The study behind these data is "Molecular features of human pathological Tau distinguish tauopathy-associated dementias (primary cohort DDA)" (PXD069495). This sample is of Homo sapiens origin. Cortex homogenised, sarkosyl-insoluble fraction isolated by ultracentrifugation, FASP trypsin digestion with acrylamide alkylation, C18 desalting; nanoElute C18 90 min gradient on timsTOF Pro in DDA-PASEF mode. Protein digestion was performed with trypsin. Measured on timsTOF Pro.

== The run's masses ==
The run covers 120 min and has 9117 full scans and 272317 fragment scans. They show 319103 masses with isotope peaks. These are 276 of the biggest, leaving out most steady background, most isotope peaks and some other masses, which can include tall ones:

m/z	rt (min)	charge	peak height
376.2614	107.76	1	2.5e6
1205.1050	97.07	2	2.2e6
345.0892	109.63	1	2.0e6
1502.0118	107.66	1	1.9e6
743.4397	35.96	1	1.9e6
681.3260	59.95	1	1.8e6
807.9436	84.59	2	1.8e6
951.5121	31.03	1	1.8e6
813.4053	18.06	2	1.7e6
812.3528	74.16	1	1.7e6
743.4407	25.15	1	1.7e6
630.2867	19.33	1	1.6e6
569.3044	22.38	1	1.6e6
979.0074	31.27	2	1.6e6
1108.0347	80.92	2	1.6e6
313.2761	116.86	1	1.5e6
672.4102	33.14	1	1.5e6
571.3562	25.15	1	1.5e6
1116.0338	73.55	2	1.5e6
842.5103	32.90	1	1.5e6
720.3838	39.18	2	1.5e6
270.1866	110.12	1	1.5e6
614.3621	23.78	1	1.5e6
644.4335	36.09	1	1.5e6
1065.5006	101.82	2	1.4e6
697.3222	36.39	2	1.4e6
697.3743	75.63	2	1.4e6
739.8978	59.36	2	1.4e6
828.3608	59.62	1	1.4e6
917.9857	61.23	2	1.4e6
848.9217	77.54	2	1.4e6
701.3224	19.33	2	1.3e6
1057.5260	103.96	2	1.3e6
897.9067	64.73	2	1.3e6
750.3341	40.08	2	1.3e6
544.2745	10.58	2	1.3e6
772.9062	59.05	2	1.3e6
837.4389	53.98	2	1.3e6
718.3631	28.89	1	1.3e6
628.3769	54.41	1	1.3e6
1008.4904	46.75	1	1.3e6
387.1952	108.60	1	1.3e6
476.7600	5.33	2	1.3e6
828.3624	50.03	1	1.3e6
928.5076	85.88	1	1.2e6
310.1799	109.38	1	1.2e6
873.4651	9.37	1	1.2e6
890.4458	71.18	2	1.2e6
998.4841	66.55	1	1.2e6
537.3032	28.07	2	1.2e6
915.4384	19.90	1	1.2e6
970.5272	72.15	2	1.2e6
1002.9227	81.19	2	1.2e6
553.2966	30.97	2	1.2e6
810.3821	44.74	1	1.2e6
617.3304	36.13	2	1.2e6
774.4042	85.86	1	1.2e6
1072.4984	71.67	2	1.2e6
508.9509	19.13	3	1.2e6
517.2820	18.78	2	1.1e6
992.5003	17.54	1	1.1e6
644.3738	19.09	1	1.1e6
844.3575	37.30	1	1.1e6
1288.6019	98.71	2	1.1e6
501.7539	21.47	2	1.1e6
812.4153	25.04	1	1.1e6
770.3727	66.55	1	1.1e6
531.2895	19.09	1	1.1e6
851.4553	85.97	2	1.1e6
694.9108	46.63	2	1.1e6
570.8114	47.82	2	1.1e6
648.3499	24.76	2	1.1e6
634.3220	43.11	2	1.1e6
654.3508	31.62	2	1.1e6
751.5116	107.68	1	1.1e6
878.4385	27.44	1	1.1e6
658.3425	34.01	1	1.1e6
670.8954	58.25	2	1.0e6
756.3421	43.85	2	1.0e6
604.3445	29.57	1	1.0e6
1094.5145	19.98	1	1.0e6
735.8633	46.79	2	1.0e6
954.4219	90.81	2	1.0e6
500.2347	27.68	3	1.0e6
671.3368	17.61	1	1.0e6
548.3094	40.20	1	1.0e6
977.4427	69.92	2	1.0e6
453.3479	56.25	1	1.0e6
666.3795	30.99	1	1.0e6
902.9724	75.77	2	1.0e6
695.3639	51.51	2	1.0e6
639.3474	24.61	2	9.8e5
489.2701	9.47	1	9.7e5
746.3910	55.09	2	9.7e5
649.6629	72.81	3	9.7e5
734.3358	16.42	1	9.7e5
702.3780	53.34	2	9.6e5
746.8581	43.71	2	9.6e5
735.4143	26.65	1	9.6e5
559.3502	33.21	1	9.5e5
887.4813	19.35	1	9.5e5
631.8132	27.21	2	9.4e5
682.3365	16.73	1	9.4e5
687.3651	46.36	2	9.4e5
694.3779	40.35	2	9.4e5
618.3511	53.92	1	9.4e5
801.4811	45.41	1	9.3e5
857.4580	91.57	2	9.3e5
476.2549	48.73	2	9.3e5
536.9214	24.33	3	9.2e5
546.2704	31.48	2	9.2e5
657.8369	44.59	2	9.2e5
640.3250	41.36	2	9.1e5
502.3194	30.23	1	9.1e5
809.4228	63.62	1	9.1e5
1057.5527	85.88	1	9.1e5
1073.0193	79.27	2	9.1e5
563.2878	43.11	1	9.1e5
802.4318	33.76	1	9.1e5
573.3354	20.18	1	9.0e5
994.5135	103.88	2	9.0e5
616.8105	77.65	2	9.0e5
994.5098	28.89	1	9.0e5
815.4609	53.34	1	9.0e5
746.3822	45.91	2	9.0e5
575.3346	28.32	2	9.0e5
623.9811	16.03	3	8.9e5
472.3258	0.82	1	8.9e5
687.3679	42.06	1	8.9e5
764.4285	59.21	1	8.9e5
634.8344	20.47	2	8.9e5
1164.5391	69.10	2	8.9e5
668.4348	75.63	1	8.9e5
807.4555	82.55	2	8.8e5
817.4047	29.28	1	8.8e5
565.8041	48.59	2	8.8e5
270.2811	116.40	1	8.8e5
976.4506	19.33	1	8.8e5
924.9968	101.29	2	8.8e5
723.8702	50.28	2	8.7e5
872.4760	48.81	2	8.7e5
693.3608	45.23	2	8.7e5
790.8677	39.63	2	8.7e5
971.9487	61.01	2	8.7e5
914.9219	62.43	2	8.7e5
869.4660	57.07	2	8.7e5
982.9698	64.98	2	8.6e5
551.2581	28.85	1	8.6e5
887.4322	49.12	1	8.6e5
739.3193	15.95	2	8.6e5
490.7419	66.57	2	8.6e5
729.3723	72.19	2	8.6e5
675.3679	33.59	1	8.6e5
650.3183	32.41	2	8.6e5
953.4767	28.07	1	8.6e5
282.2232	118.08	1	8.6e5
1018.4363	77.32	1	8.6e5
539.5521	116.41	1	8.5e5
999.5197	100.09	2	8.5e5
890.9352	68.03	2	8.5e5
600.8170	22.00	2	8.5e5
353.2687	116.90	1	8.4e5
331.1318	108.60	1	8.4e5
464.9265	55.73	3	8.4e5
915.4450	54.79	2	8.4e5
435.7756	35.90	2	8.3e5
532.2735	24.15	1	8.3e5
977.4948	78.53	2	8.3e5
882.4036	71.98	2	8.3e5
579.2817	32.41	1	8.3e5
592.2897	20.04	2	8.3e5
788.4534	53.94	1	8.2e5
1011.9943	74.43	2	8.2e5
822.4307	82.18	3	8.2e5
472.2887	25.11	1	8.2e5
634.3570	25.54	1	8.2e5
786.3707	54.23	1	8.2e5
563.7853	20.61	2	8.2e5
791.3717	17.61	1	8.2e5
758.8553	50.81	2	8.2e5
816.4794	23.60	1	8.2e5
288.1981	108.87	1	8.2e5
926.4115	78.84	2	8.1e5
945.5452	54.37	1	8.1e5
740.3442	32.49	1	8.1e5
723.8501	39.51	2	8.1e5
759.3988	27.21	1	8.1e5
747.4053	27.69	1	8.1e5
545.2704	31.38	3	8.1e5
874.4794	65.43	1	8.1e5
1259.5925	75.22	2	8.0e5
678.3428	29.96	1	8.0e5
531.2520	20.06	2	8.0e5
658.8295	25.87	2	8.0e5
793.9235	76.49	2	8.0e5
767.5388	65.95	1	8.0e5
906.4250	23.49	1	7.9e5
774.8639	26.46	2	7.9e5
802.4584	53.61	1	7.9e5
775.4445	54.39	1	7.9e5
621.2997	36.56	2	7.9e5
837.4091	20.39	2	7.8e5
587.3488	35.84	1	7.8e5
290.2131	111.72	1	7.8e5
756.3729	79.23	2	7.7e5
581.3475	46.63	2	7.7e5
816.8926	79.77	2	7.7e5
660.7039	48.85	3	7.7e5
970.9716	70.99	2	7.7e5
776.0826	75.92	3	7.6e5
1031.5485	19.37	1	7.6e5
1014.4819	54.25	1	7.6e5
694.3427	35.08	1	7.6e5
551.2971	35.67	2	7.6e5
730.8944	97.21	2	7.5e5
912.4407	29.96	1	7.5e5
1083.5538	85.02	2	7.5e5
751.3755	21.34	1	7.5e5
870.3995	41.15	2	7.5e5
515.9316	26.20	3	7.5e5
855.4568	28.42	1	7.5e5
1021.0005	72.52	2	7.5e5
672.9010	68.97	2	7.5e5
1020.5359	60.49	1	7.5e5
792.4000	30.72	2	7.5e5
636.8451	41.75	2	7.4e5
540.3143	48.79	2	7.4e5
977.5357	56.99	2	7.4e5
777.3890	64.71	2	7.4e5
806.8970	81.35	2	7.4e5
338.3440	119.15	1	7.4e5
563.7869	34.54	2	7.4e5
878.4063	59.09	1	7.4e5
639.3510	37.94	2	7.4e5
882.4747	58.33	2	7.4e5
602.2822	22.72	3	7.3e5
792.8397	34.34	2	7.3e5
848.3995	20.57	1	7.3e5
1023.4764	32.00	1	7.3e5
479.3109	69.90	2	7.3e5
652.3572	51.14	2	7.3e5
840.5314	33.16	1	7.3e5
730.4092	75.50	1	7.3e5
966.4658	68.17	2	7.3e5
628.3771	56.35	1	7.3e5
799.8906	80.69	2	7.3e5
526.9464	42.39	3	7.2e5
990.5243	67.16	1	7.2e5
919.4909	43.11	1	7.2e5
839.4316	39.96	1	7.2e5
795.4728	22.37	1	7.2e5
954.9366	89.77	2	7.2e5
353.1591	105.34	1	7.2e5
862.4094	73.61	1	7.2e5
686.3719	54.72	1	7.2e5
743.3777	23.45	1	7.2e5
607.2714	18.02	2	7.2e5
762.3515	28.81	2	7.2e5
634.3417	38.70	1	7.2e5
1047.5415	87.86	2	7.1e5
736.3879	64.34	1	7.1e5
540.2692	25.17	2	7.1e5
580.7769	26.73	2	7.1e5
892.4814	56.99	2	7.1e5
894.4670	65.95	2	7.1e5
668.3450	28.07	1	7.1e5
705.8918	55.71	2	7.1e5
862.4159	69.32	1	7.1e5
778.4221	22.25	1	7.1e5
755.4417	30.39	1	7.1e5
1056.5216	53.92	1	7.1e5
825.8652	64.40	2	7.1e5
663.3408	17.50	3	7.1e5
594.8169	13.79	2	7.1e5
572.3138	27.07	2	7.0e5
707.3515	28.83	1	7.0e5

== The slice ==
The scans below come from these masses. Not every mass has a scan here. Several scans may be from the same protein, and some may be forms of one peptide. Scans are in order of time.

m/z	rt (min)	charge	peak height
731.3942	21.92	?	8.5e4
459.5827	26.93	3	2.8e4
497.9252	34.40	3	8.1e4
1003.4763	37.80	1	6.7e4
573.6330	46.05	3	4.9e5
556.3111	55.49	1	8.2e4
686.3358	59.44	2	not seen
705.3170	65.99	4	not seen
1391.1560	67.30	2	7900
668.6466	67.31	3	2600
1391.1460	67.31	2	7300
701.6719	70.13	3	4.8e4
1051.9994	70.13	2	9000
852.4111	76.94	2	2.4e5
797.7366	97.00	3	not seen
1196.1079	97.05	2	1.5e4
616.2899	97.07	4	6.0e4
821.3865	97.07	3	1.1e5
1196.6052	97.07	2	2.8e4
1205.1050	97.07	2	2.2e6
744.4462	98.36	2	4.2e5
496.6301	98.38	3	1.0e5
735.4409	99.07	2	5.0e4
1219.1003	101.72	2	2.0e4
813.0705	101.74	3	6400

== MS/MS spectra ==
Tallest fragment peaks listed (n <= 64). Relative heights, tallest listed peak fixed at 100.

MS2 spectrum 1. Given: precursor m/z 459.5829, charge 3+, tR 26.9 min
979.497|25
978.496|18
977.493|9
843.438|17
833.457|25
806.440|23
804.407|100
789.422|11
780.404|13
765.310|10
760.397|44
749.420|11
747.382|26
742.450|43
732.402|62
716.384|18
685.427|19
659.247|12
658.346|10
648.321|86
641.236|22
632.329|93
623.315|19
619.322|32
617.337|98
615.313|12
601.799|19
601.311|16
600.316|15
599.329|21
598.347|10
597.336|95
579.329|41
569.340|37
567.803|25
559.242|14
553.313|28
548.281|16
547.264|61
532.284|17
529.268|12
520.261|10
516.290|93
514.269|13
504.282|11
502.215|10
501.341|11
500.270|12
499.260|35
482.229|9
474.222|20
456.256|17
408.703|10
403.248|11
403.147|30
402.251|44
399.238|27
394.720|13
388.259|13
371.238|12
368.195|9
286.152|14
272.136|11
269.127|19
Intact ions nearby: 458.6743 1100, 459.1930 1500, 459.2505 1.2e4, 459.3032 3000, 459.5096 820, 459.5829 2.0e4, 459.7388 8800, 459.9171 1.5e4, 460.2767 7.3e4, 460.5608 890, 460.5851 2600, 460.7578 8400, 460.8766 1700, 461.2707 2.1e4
Proposed peptide: IERPTYTNLNR
Certainty: 99%
Protein: Tubulin alpha-1B chain (TUBA1B, P68363) (or a close relative)
Peak labels: 617.34 -> y_5 | 597.34 -> b_5 | 516.29 -> y_4 | 632.33 -> y_10^2+ | 732.40 -> a_6 | 760.40 -> b_6 | 402.25 -> y_3 | 579.33 -> b_5-H2O | 569.34 -> a_5 | 499.26 -> y_4-NH3 | 399.24 -> b_3 | 567.80 -> y_9^2+ | 599.33 -> y_5-H2O | 623.32 -> y_10-H2O^2+ | 978.50 -> y_8 | 843.44 -> b_7-H2O | 600.32 -> y_5-NH3 | 286.15 -> int ER | 780.40 -> y_6 | 371.24 -> a_3 | 272.14 -> y_2-NH3

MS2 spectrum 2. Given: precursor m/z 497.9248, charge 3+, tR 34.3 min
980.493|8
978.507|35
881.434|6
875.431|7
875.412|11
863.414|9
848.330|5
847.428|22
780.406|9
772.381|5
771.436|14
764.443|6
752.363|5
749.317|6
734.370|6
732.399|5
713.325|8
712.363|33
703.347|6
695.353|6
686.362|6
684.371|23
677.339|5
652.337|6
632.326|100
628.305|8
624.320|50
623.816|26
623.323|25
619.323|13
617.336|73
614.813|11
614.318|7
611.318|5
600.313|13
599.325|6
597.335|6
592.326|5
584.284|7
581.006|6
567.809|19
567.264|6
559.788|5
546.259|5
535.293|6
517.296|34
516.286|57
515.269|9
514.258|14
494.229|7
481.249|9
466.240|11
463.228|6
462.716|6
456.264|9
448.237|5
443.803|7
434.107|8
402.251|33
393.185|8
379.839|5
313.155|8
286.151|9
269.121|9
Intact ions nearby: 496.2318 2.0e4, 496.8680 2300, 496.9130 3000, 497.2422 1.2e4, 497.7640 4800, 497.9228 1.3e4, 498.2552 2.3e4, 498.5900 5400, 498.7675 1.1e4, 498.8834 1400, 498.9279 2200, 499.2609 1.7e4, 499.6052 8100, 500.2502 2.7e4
Against scan 1, the neutral mass is about 115.03 Da heavier. The peaks in common include that scan's y_3, y_4, y_5, y_6, y_8, y_9^2+ and y_10^2+. Shifted by that mass: scan 1's b_3 to 514.26 (b_4 here), b_5 to 712.36 (b_6 here), b_6 to 875.43 (b_7 here).
Proposed peptide: DIERPTYTNLNR
Certainty: 99%
Protein: Tubulin alpha-1B chain (TUBA1B, P68363) (or a close relative)
Peak labels: 632.33 -> y_10^2+ | 617.34 -> y_5 | 516.29 -> y_4 | 978.51 -> y_8 | 402.25 -> y_3 | 712.36 -> b_6 | 623.82 -> y_10-NH3^2+ | 623.32 -> y_10-H2O^2+ | 684.37 -> a_6 | 847.43 -> a_7 | 567.81 -> y_9^2+ | 514.26 -> b_4 | 600.31 -> y_5-NH3 | 286.15 -> int ER | 481.25 -> y_8-NH3^2+ | 780.41 -> y_6 | 875.43 -> b_7 | 599.33 -> y_5-H2O | 881.43 -> y_7 | 611.32 -> b_5

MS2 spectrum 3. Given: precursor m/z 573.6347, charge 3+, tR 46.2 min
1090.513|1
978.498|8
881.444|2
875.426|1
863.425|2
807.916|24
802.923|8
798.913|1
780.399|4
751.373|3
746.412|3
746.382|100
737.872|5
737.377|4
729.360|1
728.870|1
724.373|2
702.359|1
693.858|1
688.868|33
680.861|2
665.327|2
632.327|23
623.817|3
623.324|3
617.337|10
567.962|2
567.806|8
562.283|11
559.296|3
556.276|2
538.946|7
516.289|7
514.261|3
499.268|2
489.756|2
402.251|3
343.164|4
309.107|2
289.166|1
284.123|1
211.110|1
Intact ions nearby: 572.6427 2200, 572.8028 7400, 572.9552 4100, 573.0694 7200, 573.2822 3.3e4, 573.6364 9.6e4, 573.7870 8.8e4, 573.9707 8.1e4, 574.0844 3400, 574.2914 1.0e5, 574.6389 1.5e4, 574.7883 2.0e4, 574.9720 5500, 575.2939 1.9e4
Relative to scan 2, the neutral mass is about 227.13 Da heavier. The peaks in common include that scan's y_3, y_4, y_5, y_6, y_7, y_8, y_9^2+ and y_10^2+.
Proposed peptide: NLDIERPTYTNLNR
Certainty: 99%
Protein: Tubulin alpha-1B chain (TUBA1B, P68363) (or a close relative)
Peak labels: 746.38 -> y_12^2+ | 688.87 -> y_11^2+ | 632.33 -> y_10^2+ | 617.34 -> y_5 | 567.81 -> y_9^2+ | 978.50 -> y_8 | 802.92 -> y_13^2+ | 516.29 -> y_4 | 737.87 -> y_12-NH3^2+ | 343.16 -> b_3 | 737.38 -> y_12-H2O^2+ | 780.40 -> y_6 | 623.32 -> y_10-H2O^2+ | 514.26 -> int DIER | 559.30 -> y_9-NH3^2+ | 402.25 -> y_3 | 623.82 -> y_10-NH3^2+ | 567.96 -> parent-NH3^3+ | 881.44 -> y_7 | 489.76 -> y_8^2+ | 499.27 -> y_4-NH3 | 289.17 -> y_2 | 211.11 -> b_2-NH3

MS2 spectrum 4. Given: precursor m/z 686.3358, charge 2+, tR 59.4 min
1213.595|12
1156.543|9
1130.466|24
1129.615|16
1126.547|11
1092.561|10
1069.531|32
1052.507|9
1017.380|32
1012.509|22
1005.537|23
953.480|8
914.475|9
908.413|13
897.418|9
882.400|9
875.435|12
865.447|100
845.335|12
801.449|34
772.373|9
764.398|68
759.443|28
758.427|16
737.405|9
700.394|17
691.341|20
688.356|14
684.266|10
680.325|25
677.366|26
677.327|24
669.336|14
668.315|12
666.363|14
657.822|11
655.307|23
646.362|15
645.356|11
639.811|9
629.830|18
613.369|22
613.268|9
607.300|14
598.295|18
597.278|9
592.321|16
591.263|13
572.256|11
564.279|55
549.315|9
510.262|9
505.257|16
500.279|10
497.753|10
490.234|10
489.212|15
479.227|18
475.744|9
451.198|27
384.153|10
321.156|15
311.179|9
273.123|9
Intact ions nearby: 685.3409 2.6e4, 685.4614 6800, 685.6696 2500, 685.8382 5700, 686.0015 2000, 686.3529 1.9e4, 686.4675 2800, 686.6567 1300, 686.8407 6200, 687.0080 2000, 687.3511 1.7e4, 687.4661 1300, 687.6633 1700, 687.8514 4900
Proposed peptide: GTGSGFTSLLM(+15.99)ER
Certainty: 99%
Protein: Tubulin alpha-1B chain (TUBA1B, P68363) (or a close relative)
Peak labels: 865.45 -> y_7 | 764.40 -> y_6 | 564.28 -> y_4 | 801.45 -> y_7-CH4SO | 1069.53 -> y_9 | 451.20 -> y_3 | 677.37 -> y_5 | 677.33 -> parent-H2O^2+ | 1005.54 -> y_9-CH4SO | 613.37 -> y_5-CH4SO | 1012.51 -> y_8 | 598.30 -> y_11-H2O^2+ | 700.39 -> y_6-CH4SO | 489.21 -> b_6-H2O | 607.30 -> y_11^2+ | 1213.60 -> y_11 | 657.82 -> y_12^2+ | 497.75 -> y_8-H2O^2+ | 1052.51 -> y_9-NH3

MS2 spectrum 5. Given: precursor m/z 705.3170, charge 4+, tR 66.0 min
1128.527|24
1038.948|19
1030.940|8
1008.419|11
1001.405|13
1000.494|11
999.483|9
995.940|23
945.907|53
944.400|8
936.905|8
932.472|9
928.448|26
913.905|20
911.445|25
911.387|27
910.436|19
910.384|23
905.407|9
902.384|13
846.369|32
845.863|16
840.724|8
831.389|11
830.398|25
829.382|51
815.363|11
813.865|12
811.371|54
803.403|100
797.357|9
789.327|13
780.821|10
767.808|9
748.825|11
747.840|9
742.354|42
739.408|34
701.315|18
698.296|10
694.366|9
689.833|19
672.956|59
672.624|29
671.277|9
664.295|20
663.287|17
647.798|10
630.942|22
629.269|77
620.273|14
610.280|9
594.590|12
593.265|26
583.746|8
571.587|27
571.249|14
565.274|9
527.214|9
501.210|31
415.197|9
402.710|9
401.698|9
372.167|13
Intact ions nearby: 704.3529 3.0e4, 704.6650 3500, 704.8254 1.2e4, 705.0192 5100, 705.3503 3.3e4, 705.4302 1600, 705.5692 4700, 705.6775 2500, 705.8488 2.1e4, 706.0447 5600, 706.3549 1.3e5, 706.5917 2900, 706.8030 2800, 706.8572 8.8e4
Proposed peptide: no peptide assigned

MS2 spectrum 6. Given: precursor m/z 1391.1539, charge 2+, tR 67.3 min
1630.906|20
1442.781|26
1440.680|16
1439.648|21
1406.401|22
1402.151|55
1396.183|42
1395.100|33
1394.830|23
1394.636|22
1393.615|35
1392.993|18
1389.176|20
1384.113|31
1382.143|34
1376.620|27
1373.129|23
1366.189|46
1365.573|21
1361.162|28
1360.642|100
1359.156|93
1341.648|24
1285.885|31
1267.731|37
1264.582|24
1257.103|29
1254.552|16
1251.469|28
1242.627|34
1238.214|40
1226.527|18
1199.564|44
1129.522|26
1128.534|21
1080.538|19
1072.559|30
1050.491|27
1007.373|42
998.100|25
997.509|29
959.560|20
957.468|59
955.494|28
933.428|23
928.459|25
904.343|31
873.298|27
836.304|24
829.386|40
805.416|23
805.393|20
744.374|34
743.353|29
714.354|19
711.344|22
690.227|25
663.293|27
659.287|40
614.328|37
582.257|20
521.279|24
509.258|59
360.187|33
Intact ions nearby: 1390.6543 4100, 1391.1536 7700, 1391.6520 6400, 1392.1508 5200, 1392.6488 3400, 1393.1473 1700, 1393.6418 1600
Proposed peptide: not identified

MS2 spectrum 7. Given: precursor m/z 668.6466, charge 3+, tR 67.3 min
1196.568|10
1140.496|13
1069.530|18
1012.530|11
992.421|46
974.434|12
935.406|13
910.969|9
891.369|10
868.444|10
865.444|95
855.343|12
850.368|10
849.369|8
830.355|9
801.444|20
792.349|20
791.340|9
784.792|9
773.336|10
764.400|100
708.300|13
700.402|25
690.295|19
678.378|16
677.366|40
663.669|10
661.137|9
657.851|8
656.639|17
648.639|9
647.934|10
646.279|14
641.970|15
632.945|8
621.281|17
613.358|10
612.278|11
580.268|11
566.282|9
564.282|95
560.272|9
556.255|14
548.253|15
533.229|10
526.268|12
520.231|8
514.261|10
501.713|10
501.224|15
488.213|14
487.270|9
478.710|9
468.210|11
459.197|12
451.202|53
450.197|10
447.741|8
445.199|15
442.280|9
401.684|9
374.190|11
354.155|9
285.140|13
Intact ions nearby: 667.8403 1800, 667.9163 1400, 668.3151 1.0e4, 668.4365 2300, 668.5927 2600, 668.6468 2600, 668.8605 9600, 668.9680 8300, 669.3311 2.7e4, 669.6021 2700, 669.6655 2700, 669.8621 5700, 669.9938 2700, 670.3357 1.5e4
Relative to scan 4, the neutral mass is about 632.26 Da heavier. The peaks in common include scan 4's y_3, y_4, y_5, y_6, y_7, y_8 and y_9.
Proposed peptide: FHSFGGGTGSGFTSLLM(+15.99)ER
Certainty: 99%
Protein: Tubulin alpha-1B chain (TUBA1B, P68363) (or a close relative)
Peak labels: 764.40 -> y_6 | 865.44 -> y_7 | 564.28 -> y_4 | 451.20 -> y_3 | 992.42 -> b_11 | 677.37 -> y_5 | 700.40 -> y_6-CH4SO | 801.44 -> y_7-CH4SO | 690.30 -> b_7 | 1069.53 -> y_9 | 501.22 -> b_4-H2O | 935.41 -> b_10 | 285.14 -> b_2 | 459.20 -> b_10-H2O^2+ | 526.27 -> y_9-H2O^2+ | 468.21 -> b_10^2+ | 1012.53 -> y_8 | 374.19 -> y_6-NH3^2+ | 1196.57 -> y_11-NH3 | 773.34 -> b_8-H2O | 354.16 -> b_3-H2O | 791.34 -> b_8 | 830.36 -> b_9-H2O

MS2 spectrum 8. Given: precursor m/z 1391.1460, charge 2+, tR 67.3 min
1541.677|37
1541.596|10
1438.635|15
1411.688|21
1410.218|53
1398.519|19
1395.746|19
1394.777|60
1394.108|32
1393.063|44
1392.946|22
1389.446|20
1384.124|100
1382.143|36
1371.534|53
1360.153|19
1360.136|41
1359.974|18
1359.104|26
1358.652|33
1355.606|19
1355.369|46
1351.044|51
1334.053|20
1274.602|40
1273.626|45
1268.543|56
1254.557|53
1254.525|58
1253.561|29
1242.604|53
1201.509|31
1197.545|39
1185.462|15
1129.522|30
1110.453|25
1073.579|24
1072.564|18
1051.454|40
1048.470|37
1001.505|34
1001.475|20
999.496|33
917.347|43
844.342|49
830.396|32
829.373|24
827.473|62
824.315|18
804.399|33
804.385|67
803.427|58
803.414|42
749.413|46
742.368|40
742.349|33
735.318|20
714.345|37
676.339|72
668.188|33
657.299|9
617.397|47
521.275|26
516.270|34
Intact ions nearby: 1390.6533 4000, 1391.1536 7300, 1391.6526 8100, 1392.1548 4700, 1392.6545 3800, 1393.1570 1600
Proposed peptide: no peptide assigned

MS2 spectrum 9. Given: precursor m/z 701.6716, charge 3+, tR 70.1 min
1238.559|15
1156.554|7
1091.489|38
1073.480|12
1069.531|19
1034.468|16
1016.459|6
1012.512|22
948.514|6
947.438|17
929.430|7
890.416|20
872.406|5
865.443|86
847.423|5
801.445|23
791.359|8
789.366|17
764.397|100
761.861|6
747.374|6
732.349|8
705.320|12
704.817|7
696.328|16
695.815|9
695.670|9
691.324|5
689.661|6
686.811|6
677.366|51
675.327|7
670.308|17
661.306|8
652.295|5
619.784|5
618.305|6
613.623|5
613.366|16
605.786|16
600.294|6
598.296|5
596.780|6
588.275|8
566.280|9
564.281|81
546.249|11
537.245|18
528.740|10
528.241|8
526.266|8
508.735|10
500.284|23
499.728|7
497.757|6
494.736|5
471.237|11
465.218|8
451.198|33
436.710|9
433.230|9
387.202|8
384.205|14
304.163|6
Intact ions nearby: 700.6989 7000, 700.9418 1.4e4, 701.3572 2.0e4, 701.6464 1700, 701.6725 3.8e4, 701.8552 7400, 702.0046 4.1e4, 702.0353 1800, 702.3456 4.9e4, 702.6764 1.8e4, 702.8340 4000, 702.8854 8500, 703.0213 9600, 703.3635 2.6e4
Compared with scan 7, the neutral mass is about 99.07 Da heavier. Shared peaks include that scan's y_3, y_4, y_5, y_6, y_7, y_8 and y_9. Shifted by that mass: scan 7's b_2 to 384.21 (b_3 here), b_7 to 789.37 (b_8 here), b_8 to 890.42 (b_9 here), b_10 to 1034.47 (b_11 here), b_11 to 1091.49 (b_12 here).
Proposed peptide: VFHSFGGGTGSGFTSLLM(+15.99)ER
Certainty: 99%
Protein: Tubulin alpha-1B chain (TUBA1B, P68363) (or a close relative)
Peak labels: 764.40 -> y_6 | 865.44 -> y_7 | 564.28 -> y_4 | 677.37 -> y_5 | 1091.49 -> b_12 | 451.20 -> y_3 | 801.45 -> y_7-CH4SO | 500.28 -> y_4-CH4SO | 1012.51 -> y_8 | 890.42 -> b_9 | 1069.53 -> y_9 | 537.25 -> b_12-H2O^2+ | 789.37 -> b_8 | 947.44 -> b_10 | 670.31 -> b_14^2+ | 613.37 -> y_5-CH4SO | 1034.47 -> b_11 | 1238.56 -> b_13 | 384.21 -> b_3 | 1073.48 -> b_12-H2O | 471.24 -> b_4 | 546.25 -> b_12^2+ | 508.74 -> b_11-H2O^2+ | 436.71 -> b_9-H2O^2+ | 695.67 -> parent-H2O^3+ | 433.23 -> y_7^2+ | 387.20 -> y_3-CH4SO | 661.31 -> b_14-H2O^2+ | 526.27 -> y_9-H2O^2+ | 732.35 -> b_7 | 465.22 -> b_10-H2O^2+ | 675.33 -> b_6 | 1156.55 -> y_10 | 929.43 -> b_10-H2O | 704.82 -> b_15-H2O^2+ | 618.31 -> b_5 | 497.76 -> y_8-H2O^2+ | 600.29 -> b_5-H2O | 304.16 -> y_2 | 747.37 -> y_6-NH3 | 1016.46 -> b_11-H2O | 948.51 -> y_8-CH4SO | 619.78 -> b_13^2+ | 872.41 -> b_9-H2O | 598.30 -> y_11-H2O^2+

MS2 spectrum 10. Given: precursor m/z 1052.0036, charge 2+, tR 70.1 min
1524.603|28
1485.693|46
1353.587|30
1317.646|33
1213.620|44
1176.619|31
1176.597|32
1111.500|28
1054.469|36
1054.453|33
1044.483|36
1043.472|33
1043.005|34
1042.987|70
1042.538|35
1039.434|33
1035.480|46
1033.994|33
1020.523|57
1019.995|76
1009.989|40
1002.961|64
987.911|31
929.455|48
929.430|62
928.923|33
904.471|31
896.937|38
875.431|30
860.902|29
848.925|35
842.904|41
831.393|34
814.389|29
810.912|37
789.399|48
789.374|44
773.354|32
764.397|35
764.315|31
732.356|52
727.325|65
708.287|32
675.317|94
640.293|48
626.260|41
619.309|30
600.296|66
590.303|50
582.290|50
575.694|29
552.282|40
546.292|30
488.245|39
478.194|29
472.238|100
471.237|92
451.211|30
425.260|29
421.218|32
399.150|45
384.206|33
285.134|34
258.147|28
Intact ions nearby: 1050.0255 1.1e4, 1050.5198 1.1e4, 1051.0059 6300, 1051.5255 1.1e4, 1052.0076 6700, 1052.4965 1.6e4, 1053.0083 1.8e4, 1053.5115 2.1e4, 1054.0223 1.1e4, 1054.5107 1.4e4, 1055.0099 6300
Same neutral mass as scan 9, in a different charge state and at about the same time. Shared peaks include scan 9's b_3, b_4, b_6, b_7, b_8 and y_6.
Proposed peptide: VFHSFGGGTGSGFTSLLM(+15.99)ER
Certainty: 80%
Protein: Tubulin alpha-1B chain (TUBA1B, P68363) (or a close relative), if the peptide is right
Peak labels: 675.32 -> b_6 | 471.24 -> b_4 | 600.30 -> b_5-H2O | 929.43 -> b_10-H2O | 732.36 -> b_7 | 1485.69 -> y_15 | 789.37 -> b_8 | 896.94 -> y_18-CH4SO^2+ | 764.40 -> y_6 | 1043.01 -> parent-H2O^2+ | 384.21 -> b_3 | 928.92 -> y_18^2+ | 1043.47 -> parent-NH3^2+

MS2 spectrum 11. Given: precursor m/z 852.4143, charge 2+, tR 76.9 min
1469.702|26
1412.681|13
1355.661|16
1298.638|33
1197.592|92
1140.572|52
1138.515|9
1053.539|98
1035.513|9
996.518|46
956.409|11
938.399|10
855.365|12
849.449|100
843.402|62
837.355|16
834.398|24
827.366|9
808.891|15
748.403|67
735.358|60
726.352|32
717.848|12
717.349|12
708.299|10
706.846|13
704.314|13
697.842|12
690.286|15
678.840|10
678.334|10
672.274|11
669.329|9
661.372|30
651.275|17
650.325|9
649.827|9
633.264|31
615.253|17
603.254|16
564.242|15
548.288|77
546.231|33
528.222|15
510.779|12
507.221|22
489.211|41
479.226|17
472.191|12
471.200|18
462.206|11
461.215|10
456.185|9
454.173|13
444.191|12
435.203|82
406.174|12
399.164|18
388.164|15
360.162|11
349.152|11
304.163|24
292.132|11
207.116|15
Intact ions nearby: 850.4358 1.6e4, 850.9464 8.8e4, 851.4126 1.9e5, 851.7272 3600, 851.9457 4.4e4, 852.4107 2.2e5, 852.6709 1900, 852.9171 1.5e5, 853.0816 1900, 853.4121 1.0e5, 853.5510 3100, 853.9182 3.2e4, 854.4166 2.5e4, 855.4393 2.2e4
Proposed peptide: SFGGGTGSGFTSLLMER
Certainty: 99%
Protein: Tubulin alpha-1B chain (TUBA1B, P68363) (or a close relative)
Peak labels: 849.45 -> y_7 | 1053.54 -> y_9 | 1197.59 -> y_11 | 435.20 -> y_3 | 548.29 -> y_4 | 748.40 -> y_6 | 843.40 -> parent-H2O^2+ | 735.36 -> y_15^2+ | 1140.57 -> y_10 | 996.52 -> y_8 | 489.21 -> b_6-H2O | 1298.64 -> y_12 | 546.23 -> b_7-H2O | 726.35 -> y_15-H2O^2+ | 633.26 -> b_8-H2O | 661.37 -> y_5 | 1469.70 -> y_15 | 304.16 -> y_2 | 507.22 -> b_6 | 651.28 -> b_8 | 479.23 -> a_6 | 1355.66 -> y_13 | 837.36 -> b_10-H2O | 207.12 -> a_2 | 808.89 -> y_16^2+ | 564.24 -> b_7 | 690.29 -> b_9-H2O | 388.16 -> b_5-H2O | 1412.68 -> y_14 | 706.85 -> y_14^2+ | 855.37 -> b_10 | 406.17 -> b_5 | 697.84 -> y_14-H2O^2+ | 349.15 -> b_4 | 956.41 -> b_11 | 292.13 -> b_3 | 938.40 -> b_11-H2O | 678.84 -> y_13^2+ 13C | 708.30 -> b_9 | 678.33 -> y_13^2+ | 1138.52 -> b_13-H2O | 827.37 -> a_10 | 669.33 -> y_13-H2O^2+ | 650.33 -> y_12^2+ 13C | 649.83 -> y_12^2+

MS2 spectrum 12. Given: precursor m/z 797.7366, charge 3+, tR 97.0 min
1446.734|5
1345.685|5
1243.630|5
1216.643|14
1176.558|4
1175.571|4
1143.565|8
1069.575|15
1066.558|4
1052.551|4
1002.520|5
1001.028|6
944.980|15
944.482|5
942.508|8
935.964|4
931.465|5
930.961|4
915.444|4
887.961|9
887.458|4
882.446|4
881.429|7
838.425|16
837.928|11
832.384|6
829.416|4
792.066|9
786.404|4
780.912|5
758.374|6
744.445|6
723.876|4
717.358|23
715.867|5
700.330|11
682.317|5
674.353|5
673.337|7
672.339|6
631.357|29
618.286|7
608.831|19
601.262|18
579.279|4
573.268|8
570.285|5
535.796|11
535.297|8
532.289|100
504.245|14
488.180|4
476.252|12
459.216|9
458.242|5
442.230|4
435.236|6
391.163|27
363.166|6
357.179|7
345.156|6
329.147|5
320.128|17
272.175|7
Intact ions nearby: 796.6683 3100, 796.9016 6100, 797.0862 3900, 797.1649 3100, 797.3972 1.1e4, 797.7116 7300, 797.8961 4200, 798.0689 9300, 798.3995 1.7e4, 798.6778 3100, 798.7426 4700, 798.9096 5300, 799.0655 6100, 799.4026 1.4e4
Proposed peptide: FDGALNVDLTEFQT(-18.01)NLVPYPR
Certainty: 70%
Protein: Tubulin alpha-1B chain (TUBA1B, P68363) (or a close relative), if the peptide is right
Peak labels: 532.29 -> y_4 | 631.36 -> y_5 | 391.16 -> b_4 | 717.36 -> b_7 | 608.83 -> y_10^2+ | 601.26 -> b_6-NH3 | 320.13 -> b_3 | 838.43 -> y_14^2+ 13C | 1069.58 -> y_9 | 504.25 -> b_5 | 1216.64 -> y_10 | 476.25 -> a_5 | 700.33 -> b_7-NH3 | 837.93 -> y_14^2+ | 792.07 -> parent-NH3^3+ | 887.96 -> y_15^2+ 13C | 535.30 -> y_9^2+ | 272.18 -> y_2 | 673.34 -> y_11^2+ | 618.29 -> b_6 | 357.18 -> int DGAL | 744.45 -> y_6 | 363.17 -> a_4 | 832.38 -> b_8 | 435.24 -> y_3 | 1001.03 -> y_17^2+ | 1446.73 -> y_12 | 944.48 -> y_16^2+ | 329.15 -> int NVD | 1345.69 -> y_11 | 442.23 -> int LNVD | 887.46 -> y_15^2+ | 1052.55 -> y_9-NH3 | 723.88 -> y_12^2+ | 935.96 -> y_16-NH3^2+ | 829.42 -> y_14-NH3^2+ | 1175.57 -> b_11

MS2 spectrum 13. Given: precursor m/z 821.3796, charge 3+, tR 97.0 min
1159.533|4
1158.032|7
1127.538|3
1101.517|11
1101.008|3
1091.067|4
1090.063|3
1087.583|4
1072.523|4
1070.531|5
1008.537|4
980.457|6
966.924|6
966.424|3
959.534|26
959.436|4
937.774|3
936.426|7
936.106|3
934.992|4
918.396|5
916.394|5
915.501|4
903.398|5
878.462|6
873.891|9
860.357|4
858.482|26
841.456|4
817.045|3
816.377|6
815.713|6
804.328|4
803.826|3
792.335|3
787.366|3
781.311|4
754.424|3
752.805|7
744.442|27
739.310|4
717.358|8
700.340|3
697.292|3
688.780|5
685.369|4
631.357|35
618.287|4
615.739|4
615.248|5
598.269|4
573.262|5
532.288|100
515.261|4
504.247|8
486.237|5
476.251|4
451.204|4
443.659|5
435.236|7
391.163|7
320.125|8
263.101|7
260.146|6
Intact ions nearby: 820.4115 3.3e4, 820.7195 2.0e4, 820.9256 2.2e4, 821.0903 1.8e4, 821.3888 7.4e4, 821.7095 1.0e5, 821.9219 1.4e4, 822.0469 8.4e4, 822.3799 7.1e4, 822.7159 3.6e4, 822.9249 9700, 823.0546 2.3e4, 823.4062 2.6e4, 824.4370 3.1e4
Proposed peptide: FDGALNVDLTEFQTNLVPYPR plus an iron(III) ion in place of three protons (+52.911 Da), site not determined
Certainty: 90%
Protein: Tubulin alpha-1B chain (TUBA1B, P68363) (or a close relative)
Peak labels: 532.29 -> y_4 | 631.36 -> y_5 | 744.44 -> y_6 | 858.48 -> y_7 | 959.53 -> y_8 | 320.13 -> b_3 | 504.25 -> b_5 | 717.36 -> b_7 | 391.16 -> b_4 | 435.24 -> y_3 | 1158.03 -> y_20^2+ | 263.10 -> b_2 | 815.71 -> parent-NH3^3+ | 486.24 -> b_5-H2O | 618.29 -> b_6 | 841.46 -> y_7-NH3 | 476.25 -> a_5 | 515.26 -> y_4-NH3 | 1087.58 -> y_9 | 700.34 -> b_7-NH3

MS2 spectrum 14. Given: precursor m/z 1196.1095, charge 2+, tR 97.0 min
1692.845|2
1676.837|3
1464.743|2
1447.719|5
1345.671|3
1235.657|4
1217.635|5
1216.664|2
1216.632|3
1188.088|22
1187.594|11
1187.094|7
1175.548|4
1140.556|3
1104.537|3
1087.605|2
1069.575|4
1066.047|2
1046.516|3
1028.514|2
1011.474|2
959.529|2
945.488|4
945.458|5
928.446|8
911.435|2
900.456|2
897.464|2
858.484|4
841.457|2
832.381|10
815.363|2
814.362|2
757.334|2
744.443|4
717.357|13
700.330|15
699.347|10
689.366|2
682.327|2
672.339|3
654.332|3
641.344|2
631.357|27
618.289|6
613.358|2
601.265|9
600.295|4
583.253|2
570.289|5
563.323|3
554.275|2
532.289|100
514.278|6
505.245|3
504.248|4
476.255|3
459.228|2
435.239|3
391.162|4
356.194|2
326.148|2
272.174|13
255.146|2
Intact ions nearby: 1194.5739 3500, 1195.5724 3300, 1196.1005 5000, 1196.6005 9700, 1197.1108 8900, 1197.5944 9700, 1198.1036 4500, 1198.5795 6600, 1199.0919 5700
Proposed peptide: none found

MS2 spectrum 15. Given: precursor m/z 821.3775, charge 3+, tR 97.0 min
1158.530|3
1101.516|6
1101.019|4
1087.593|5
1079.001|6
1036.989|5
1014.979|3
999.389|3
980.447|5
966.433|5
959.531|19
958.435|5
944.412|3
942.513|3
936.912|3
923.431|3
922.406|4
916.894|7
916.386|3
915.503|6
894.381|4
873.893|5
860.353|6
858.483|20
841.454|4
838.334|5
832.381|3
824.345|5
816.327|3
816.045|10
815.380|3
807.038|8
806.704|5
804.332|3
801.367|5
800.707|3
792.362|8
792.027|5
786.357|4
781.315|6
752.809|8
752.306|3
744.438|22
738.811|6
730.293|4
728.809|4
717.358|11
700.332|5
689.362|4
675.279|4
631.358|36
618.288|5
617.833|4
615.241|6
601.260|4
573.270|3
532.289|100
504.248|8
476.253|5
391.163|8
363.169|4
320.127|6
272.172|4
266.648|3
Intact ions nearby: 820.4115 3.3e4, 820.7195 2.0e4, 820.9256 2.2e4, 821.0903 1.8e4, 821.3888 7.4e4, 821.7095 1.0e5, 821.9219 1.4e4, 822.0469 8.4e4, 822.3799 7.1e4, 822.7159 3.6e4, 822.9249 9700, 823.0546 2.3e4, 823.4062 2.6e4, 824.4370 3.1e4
The same precursor as scan 13 and at about the same time. A modification may sit on another residue here, which would move the fragments between the two sites. The peaks in common include scan 13's b_6, b_7, y_4, y_5, y_6, y_7, y_8 and y_9.
Proposed peptide: FDGALNVDLTEFQTNLVPYPR plus an iron(III) ion in place of three protons (+52.911 Da), site not determined
Certainty: 90%
Protein: Tubulin alpha-1B chain (TUBA1B, P68363) (or a close relative)
Peak labels: 532.29 -> y_4 | 631.36 -> y_5 | 744.44 -> y_6 | 858.48 -> y_7 | 959.53 -> y_8 | 717.36 -> b_7 | 504.25 -> b_5 | 391.16 -> b_4 | 320.13 -> b_3 | 1087.59 -> y_9 | 618.29 -> b_6 | 700.33 -> b_7-NH3 | 476.25 -> a_5 | 841.45 -> y_7-NH3 | 363.17 -> a_4 | 601.26 -> b_6-NH3 | 617.83 -> y_10^2+ | 689.36 -> a_7 | 272.17 -> y_2 | 266.65 -> y_4^2+ | 942.51 -> y_8-NH3 | 815.38 -> parent-H2O^3+ | 832.38 -> b_8

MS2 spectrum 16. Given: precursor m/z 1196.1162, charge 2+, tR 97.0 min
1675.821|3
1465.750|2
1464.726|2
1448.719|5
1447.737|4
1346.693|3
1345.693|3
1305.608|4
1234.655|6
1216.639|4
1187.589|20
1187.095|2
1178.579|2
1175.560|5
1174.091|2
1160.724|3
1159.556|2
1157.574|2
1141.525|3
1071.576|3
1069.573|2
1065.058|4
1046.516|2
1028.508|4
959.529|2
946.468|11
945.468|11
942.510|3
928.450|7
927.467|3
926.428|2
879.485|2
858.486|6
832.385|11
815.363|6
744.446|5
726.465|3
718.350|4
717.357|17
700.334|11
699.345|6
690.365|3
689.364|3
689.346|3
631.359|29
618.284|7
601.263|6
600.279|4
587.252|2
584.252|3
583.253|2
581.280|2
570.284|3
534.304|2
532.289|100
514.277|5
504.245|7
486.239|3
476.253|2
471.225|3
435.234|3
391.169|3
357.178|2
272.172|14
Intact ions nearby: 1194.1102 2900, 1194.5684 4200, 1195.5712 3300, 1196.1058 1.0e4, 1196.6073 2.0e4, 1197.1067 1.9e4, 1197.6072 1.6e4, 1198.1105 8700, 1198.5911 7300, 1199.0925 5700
Compared with scan 15, this peptide measures about 70.89 Da lighter. Recurring here: scan 15's b_7, b_8, y_2, y_4, y_5, y_6, y_7 and y_8.
Proposed peptide: FDGALNVDLTE(-18.01)FQTNLVPYPR
Certainty: 70%
Lower-ranked matches: FDGALNVDLT(-18.01)EFQTNLVPYPR (confidence 5%); FDGALNVDLTEFQT(-18.01)NLVPYPR (confidence 5%)
Same sequence; the site is what is uncertain.
Protein: Tubulin alpha-1B chain (TUBA1B, P68363) (or a close relative), if the peptide is right
Peak labels (first sequence): 532.29 -> y_4 | 631.36 -> y_5 | 1187.59 -> parent-NH3^2+ | 717.36 -> b_7 | 272.17 -> y_2 | 946.47 -> b_9 13C | 945.47 -> b_9 | 700.33 -> b_7-NH3 | 832.39 -> b_8 | 928.45 -> b_9-NH3 | 504.25 -> b_5 | 618.28 -> b_6 | 815.36 -> b_8-NH3 | 601.26 -> b_6-NH3 | 699.35 -> b_7-H2O | 1234.66 -> y_10 | 858.49 -> y_7 | 744.45 -> y_6 | 514.28 -> y_4-H2O | 1028.51 -> b_10-H2O | 600.28 -> b_6-H2O | 1065.06 -> y_19^2+ | 1216.64 -> y_10-H2O | 1346.69 -> y_11 13C | 435.23 -> y_3 | 689.36 -> a_7 | 942.51 -> y_8-NH3 | 486.24 -> b_5-H2O | 1345.69 -> y_11 | 927.47 -> b_9-H2O | 959.53 -> y_8 | 1187.10 -> parent-H2O^2+ | 1069.57 -> y_9-H2O | 476.25 -> a_5 | 357.18 -> int DGAL | 1046.52 -> b_10

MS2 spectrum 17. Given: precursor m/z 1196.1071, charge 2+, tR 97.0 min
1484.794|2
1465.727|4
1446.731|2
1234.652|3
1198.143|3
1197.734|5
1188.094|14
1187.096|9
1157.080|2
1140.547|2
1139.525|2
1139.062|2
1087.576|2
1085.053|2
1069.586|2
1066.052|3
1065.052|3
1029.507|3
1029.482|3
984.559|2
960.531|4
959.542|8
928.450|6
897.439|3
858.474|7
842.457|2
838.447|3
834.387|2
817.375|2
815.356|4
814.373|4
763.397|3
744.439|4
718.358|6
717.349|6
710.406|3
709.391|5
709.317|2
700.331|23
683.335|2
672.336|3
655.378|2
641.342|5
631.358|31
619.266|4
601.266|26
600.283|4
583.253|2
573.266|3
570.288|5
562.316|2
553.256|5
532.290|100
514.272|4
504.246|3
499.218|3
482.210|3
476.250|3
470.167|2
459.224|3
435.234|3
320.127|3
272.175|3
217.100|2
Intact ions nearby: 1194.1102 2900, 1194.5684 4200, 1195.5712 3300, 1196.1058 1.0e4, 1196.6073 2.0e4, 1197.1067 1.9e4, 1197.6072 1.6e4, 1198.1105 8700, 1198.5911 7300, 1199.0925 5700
Proposed peptide: FDGALNVDLT(-18.01)EFQTNLVPYPR
Certainty: 45%
Lower-ranked matches: FDGALNVDLTE(-18.01)FQTNLVPYPR (confidence 40%)
Same sequence; the site is what is uncertain.
Protein: Tubulin alpha-1B chain (TUBA1B, P68363) (or a close relative)
Peak labels (first sequence): 532.29 -> y_4 | 631.36 -> y_5 | 601.27 -> b_6-NH3 | 700.33 -> b_7-NH3 | 1187.10 -> parent-H2O^2+ | 959.54 -> y_8 | 858.47 -> y_7 | 717.35 -> b_7 | 928.45 -> b_9-NH3 | 600.28 -> b_6-H2O | 815.36 -> b_8-NH3 | 814.37 -> b_8-H2O | 744.44 -> y_6 | 1234.65 -> y_10 | 504.25 -> b_5 | 1065.05 -> y_19^2+ | 476.25 -> a_5 | 320.13 -> b_3 | 435.23 -> y_3 | 272.18 -> y_2 | 1069.59 -> y_9-H2O | 1087.58 -> y_9 | 1139.53 -> b_11-H2O | 1446.73 -> y_12

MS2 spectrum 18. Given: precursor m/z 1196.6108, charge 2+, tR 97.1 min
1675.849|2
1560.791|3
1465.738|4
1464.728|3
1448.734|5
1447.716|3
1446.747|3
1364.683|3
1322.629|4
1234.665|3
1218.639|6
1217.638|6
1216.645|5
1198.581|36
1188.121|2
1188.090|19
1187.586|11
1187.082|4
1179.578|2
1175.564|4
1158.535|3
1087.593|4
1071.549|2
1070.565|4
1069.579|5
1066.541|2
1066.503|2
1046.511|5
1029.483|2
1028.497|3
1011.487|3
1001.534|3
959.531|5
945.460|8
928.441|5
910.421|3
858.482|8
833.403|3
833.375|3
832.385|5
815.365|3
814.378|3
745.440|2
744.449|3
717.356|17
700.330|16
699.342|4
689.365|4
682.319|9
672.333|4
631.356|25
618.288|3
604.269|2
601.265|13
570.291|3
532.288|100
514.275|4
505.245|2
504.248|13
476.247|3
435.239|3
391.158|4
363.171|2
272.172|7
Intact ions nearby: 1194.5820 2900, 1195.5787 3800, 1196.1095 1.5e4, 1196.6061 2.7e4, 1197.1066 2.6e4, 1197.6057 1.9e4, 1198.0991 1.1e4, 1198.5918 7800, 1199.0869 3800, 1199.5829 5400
Proposed peptide: no confident match

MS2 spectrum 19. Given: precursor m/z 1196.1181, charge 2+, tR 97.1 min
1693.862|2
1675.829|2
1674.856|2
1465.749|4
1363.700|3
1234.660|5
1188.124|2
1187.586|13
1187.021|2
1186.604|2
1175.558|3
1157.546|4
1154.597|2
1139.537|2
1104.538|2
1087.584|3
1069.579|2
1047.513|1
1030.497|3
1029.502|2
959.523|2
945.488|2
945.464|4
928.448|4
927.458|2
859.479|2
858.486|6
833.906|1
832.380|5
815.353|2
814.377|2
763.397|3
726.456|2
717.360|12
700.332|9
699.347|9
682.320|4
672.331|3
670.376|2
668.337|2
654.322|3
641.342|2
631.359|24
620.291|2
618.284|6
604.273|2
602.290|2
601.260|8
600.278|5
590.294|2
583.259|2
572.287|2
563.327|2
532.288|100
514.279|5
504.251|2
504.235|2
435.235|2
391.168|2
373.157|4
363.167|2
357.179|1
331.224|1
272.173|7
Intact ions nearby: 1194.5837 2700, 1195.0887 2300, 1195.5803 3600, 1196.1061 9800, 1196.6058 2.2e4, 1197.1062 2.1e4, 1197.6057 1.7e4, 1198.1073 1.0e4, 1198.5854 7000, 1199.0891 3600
Compared with scan 15, this peptide measures about 70.89 Da lighter. Shared peaks include that scan's b_7, b_8, y_2, y_4, y_5, y_7, y_8 and y_9.
Proposed peptide: FDGALNVDLT(-18.01)EFQTNLVPYPR
Certainty: 85%
Protein: Tubulin alpha-1B chain (TUBA1B, P68363) (or a close relative)
Peak labels: 532.29 -> y_4 | 631.36 -> y_5 | 1187.59 -> parent-NH3^2+ | 717.36 -> b_7 | 699.35 -> b_7-H2O | 700.33 -> b_7-NH3 | 601.26 -> b_6-NH3 | 272.17 -> y_2 | 858.49 -> y_7 | 618.28 -> b_6 | 514.28 -> y_4-H2O | 600.28 -> b_6-H2O | 832.38 -> b_8 | 1234.66 -> y_10 | 928.45 -> b_9-NH3 | 945.46 -> b_9 | 1157.55 -> b_11 | 373.16 -> b_4-H2O | 1363.70 -> y_11 | 1087.58 -> y_9 | 814.38 -> b_8-H2O | 504.25 -> b_5 | 435.24 -> y_3 | 927.46 -> b_9-H2O | 391.17 -> b_4 | 815.35 -> b_8-NH3 | 1674.86 -> y_14 | 1069.58 -> y_9-H2O | 959.52 -> y_8 | 1139.54 -> b_11-H2O | 363.17 -> a_4 | 590.29 -> a_6 | 357.18 -> int DGAL

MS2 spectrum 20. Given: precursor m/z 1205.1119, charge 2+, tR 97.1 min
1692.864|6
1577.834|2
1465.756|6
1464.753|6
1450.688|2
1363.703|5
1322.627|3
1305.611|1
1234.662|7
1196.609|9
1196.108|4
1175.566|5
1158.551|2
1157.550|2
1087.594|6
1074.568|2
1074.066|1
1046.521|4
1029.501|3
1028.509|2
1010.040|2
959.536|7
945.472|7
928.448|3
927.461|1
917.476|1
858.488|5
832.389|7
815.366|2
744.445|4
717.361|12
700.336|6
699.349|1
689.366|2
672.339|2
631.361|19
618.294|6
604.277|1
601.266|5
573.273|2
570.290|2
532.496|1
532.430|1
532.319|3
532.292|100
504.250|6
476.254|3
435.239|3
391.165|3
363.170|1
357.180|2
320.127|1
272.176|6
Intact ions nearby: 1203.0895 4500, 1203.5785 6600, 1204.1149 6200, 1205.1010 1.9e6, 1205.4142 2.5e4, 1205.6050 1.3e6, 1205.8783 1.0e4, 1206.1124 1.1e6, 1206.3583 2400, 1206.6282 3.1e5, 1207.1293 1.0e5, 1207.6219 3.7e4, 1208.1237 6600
Against scan 19, the neutral mass is about 17.99 Da heavier. Recurring here: that scan's y_3, y_4, y_5, y_7, y_8, y_9, y_10 and y_11. Moved by the same mass: scan 19's y_14 to 1692.86.
Proposed peptide: FDGALNVDLTEFQTNLVPYPR
Certainty: 99%
Protein: Tubulin alpha-1B chain (TUBA1B, P68363) (or a close relative)
Peak labels: 532.29 -> y_4 | 631.36 -> y_5 | 717.36 -> b_7 | 1196.61 -> parent-NH3^2+ | 1234.66 -> y_10 | 945.47 -> b_9 | 832.39 -> b_8 | 959.54 -> y_8 | 700.34 -> b_7-NH3 | 1465.76 -> y_12 13C | 1087.59 -> y_9 | 618.29 -> b_6 | 1692.86 -> y_14 | 272.18 -> y_2 | 1464.75 -> y_12 | 504.25 -> b_5 | 1363.70 -> y_11 | 858.49 -> y_7 | 1175.57 -> b_11 | 601.27 -> b_6-NH3 | 1046.52 -> b_10 | 1196.11 -> parent-H2O^2+ | 744.45 -> y_6 | 391.17 -> b_4 | 928.45 -> b_9-NH3 | 1029.50 -> b_10-NH3 | 1322.63 -> b_12 | 476.25 -> a_5 | 435.24 -> y_3 | 689.37 -> a_7 | 1074.57 -> y_19^2+ 13C | 1577.83 -> y_13 | 1158.55 -> b_11-NH3 | 1028.51 -> b_10-H2O | 1450.69 -> b_13 | 1010.04 -> y_17^2+ | 1157.55 -> b_11-H2O | 357.18 -> int DGAL | 815.37 -> b_8-NH3 | 927.46 -> b_9-H2O | 320.13 -> b_3 | 699.35 -> b_7-H2O | 363.17 -> a_4 | 1074.07 -> y_19^2+ | 1305.61 -> b_12-NH3 | 917.48 -> a_9

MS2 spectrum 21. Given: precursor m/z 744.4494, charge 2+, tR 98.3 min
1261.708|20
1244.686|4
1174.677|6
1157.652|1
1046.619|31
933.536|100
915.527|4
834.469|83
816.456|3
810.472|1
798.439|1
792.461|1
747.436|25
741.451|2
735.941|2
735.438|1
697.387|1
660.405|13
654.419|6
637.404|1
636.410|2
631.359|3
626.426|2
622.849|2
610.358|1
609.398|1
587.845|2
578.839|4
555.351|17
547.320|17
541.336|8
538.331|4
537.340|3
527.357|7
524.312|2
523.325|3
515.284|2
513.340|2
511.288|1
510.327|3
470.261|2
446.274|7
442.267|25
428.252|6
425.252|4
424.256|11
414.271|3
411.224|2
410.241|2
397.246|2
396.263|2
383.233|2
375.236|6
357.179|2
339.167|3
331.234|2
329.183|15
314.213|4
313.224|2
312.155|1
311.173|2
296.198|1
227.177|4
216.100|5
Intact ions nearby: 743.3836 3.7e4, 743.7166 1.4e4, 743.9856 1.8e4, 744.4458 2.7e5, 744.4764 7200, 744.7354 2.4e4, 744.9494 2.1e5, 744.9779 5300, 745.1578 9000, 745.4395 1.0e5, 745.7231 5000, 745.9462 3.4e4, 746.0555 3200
Proposed peptide: LISQIVSSITASLR
Certainty: 99%
Protein: Tubulin alpha-1B chain (TUBA1B, P68363) (or a close relative)
Peak labels: 933.54 -> y_9 | 834.47 -> y_8 | 1046.62 -> y_10 | 747.44 -> y_7 | 442.27 -> b_4 | 1261.71 -> y_12 | 555.35 -> b_5 | 547.32 -> y_5 | 329.18 -> int ISQ | 660.41 -> y_6 | 424.26 -> b_4-H2O | 527.36 -> a_5 | 446.27 -> y_4 | 428.25 -> int SQIV | 375.24 -> y_3 | 1174.68 -> y_11 | 654.42 -> b_6 | 216.10 -> int SQ | 578.84 -> y_11-H2O^2+ | 227.18 -> b_2 | 1244.69 -> y_12-NH3 | 915.53 -> y_9-H2O | 414.27 -> a_4 | 537.34 -> b_5-H2O | 816.46 -> y_8-H2O | 631.36 -> y_12^2+ | 622.85 -> y_12-NH3^2+ | 311.17 -> int ISQ-H2O | 587.85 -> y_11^2+ | 626.43 -> a_6 | 741.45 -> b_7 | 636.41 -> b_6-H2O | 735.94 -> parent-H2O^2+ 13C | 810.47 -> b_8-H2O | 735.44 -> parent-H2O^2+ | 296.20 -> b_3-H2O | 1157.65 -> y_11-NH3

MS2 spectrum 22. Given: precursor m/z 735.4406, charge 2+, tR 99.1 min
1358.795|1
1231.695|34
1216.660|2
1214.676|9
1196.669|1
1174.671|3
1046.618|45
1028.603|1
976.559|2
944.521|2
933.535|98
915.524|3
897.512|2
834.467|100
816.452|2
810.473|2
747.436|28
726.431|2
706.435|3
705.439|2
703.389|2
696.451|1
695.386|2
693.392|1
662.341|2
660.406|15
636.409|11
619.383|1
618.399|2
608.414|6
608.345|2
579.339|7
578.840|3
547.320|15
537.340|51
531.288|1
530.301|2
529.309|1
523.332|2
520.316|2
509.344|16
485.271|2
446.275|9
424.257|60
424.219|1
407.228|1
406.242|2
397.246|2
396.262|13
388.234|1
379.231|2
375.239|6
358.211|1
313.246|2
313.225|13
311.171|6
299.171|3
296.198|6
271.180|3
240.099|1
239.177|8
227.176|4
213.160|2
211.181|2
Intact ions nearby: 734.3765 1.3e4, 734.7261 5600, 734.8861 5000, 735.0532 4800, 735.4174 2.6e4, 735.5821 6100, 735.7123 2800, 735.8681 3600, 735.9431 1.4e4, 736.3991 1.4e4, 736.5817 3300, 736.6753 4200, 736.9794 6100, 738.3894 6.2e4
Relative to scan 21, the neutral mass is about 18.02 Da lighter. Shared peaks include that scan's y_4, y_5, y_6, y_7, y_8, y_9, y_10 and y_11. Shifted by that mass: scan 21's b_4 to 424.26, b_5 to 537.34, b_6 to 636.41.
Proposed peptide: LIS(-18.01)QIVSSITASLR
Certainty: 90%
Protein: Tubulin alpha-1B chain (TUBA1B, P68363) (or a close relative)
Peak labels: 834.47 -> y_8 | 933.54 -> y_9 | 424.26 -> b_4 | 537.34 -> b_5 | 1046.62 -> y_10 | 747.44 -> y_7 | 509.34 -> a_5 | 547.32 -> y_5 | 660.41 -> y_6 | 396.26 -> a_4 | 636.41 -> b_6 | 446.28 -> y_4 | 579.34 -> y_11-NH3^2+ | 296.20 -> b_3 | 608.41 -> a_6 | 311.17 -> int IS(-18.01)Q | 375.24 -> y_3 | 227.18 -> b_2 | 271.18 -> y_2-NH3 | 1174.67 -> y_11 | 578.84 -> y_11-H2O^2+ | 915.52 -> y_9-H2O | 816.45 -> y_8-H2O | 705.44 -> b_7-H2O | 530.30 -> y_5-NH3 | 213.16 -> int IV | 618.40 -> b_6-H2O | 726.43 -> parent-H2O^2+ | 406.24 -> b_4-H2O | 520.32 -> b_5-NH3 | 810.47 -> b_8 | 358.21 -> y_3-NH3 | 407.23 -> b_4-NH3 | 529.31 -> y_5-H2O | 619.38 -> b_6-NH3 | 1028.60 -> y_10-H2O

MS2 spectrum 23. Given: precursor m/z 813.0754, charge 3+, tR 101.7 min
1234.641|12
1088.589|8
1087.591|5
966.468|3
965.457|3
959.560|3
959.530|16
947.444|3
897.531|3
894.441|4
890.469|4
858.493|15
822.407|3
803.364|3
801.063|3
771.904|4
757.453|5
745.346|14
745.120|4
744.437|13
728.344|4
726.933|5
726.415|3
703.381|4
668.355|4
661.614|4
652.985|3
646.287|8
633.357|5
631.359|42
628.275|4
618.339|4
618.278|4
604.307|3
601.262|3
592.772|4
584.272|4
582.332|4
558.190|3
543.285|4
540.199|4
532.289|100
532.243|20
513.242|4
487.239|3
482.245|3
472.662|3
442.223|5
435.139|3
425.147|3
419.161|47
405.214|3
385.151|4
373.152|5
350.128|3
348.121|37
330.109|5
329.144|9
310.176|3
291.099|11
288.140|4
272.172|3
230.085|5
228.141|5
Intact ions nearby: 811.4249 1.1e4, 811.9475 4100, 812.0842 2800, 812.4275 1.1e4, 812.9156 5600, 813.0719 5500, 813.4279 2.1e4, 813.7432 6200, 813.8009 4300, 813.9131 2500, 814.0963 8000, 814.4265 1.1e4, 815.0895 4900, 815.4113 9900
Relative to scan 20, the neutral mass is about 28.00 Da heavier. Shared peaks include scan 20's y_2, y_4, y_5, y_6, y_7, y_8 and y_9. Shifted by that mass: that scan's b_3 to 348.12, b_4 to 419.16, b_5 to 532.24, b_6 to 646.29, b_7 to 745.35.
Proposed peptide: (+27.99)-FDGALNVDLTEFQTNLVPYPR
Certainty: 90%
Protein: Tubulin alpha-1B chain (TUBA1B, P68363) (or a close relative)
Peak labels: 532.29 -> y_4 | 419.16 -> b_4 | 631.36 -> y_5 | 348.12 -> b_3 | 532.24 -> b_5 | 959.53 -> y_8 | 858.49 -> y_7 | 745.35 -> b_7 | 744.44 -> y_6 | 291.10 -> b_2 | 329.14 -> int NVD | 646.29 -> b_6 | 1087.59 -> y_9 | 330.11 -> b_3-H2O | 628.28 -> b_6-H2O | 272.17 -> y_2

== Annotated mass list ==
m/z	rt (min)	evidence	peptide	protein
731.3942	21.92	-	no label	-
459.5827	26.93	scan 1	IERPTYTNLNR	TUBA1B (or a close relative)
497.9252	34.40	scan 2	DIERPTYTNLNR	TUBA1B (or a close relative)
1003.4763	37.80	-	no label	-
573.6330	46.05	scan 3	NLDIERPTYTNLNR	TUBA1B (or a close relative)
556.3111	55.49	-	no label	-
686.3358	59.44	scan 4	GTGSGFTSLLM(+15.99)ER	TUBA1B (or a close relative)
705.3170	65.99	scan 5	no label	-
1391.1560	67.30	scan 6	no label	-
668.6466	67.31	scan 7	FHSFGGGTGSGFTSLLM(+15.99)ER	TUBA1B (or a close relative)
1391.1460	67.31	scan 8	no label	-
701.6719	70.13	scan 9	VFHSFGGGTGSGFTSLLM(+15.99)ER	TUBA1B (or a close relative)
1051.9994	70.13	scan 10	VFHSFGGGTGSGFTSLLM(+15.99)ER (uncertain)	TUBA1B (or a close relative), if the peptide is right
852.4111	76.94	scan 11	SFGGGTGSGFTSLLMER	TUBA1B (or a close relative)
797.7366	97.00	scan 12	FDGALNVDLTEFQT(-18.01)NLVPYPR (uncertain)	TUBA1B (or a close relative), if the peptide is right
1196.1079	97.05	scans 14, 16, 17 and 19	FDGALNVDLT(-18.01)EFQTNLVPYPR	TUBA1B (or a close relative)
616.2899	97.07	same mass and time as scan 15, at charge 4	FDGALNVDLTEFQTNLVPYPR with an iron(III) ion in place of three protons (+52.911 Da); the site is not settled	TUBA1B (or a close relative)
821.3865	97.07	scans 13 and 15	FDGALNVDLTEFQTNLVPYPR, carrying an iron(III) ion in place of three protons (+52.911 Da) at an undetermined site	TUBA1B (or a close relative)
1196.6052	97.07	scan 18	no label	-
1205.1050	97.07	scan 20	FDGALNVDLTEFQTNLVPYPR	TUBA1B (or a close relative)
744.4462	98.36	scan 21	LISQIVSSITASLR	TUBA1B (or a close relative)
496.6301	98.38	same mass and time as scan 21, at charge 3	LISQIVSSITASLR	TUBA1B (or a close relative)
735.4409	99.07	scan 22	LIS(-18.01)QIVSSITASLR	TUBA1B (or a close relative)
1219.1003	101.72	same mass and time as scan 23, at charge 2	(+27.99)-FDGALNVDLTEFQTNLVPYPR	TUBA1B (or a close relative)
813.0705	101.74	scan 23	(+27.99)-FDGALNVDLTEFQTNLVPYPR	TUBA1B (or a close relative)

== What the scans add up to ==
- Scans 1, 2, 3, 4, 7, 9, 11, 13, 15, 17, 19, 20, 21, 22 and 23: 9 peptides of Tubulin alpha-1B chain (TUBA1B, P68363). These scans cover residues 137-156 and 216-264 of its 451 residues. Each could also come from a close relative. Scans 10, 12 and 16 may belong here too.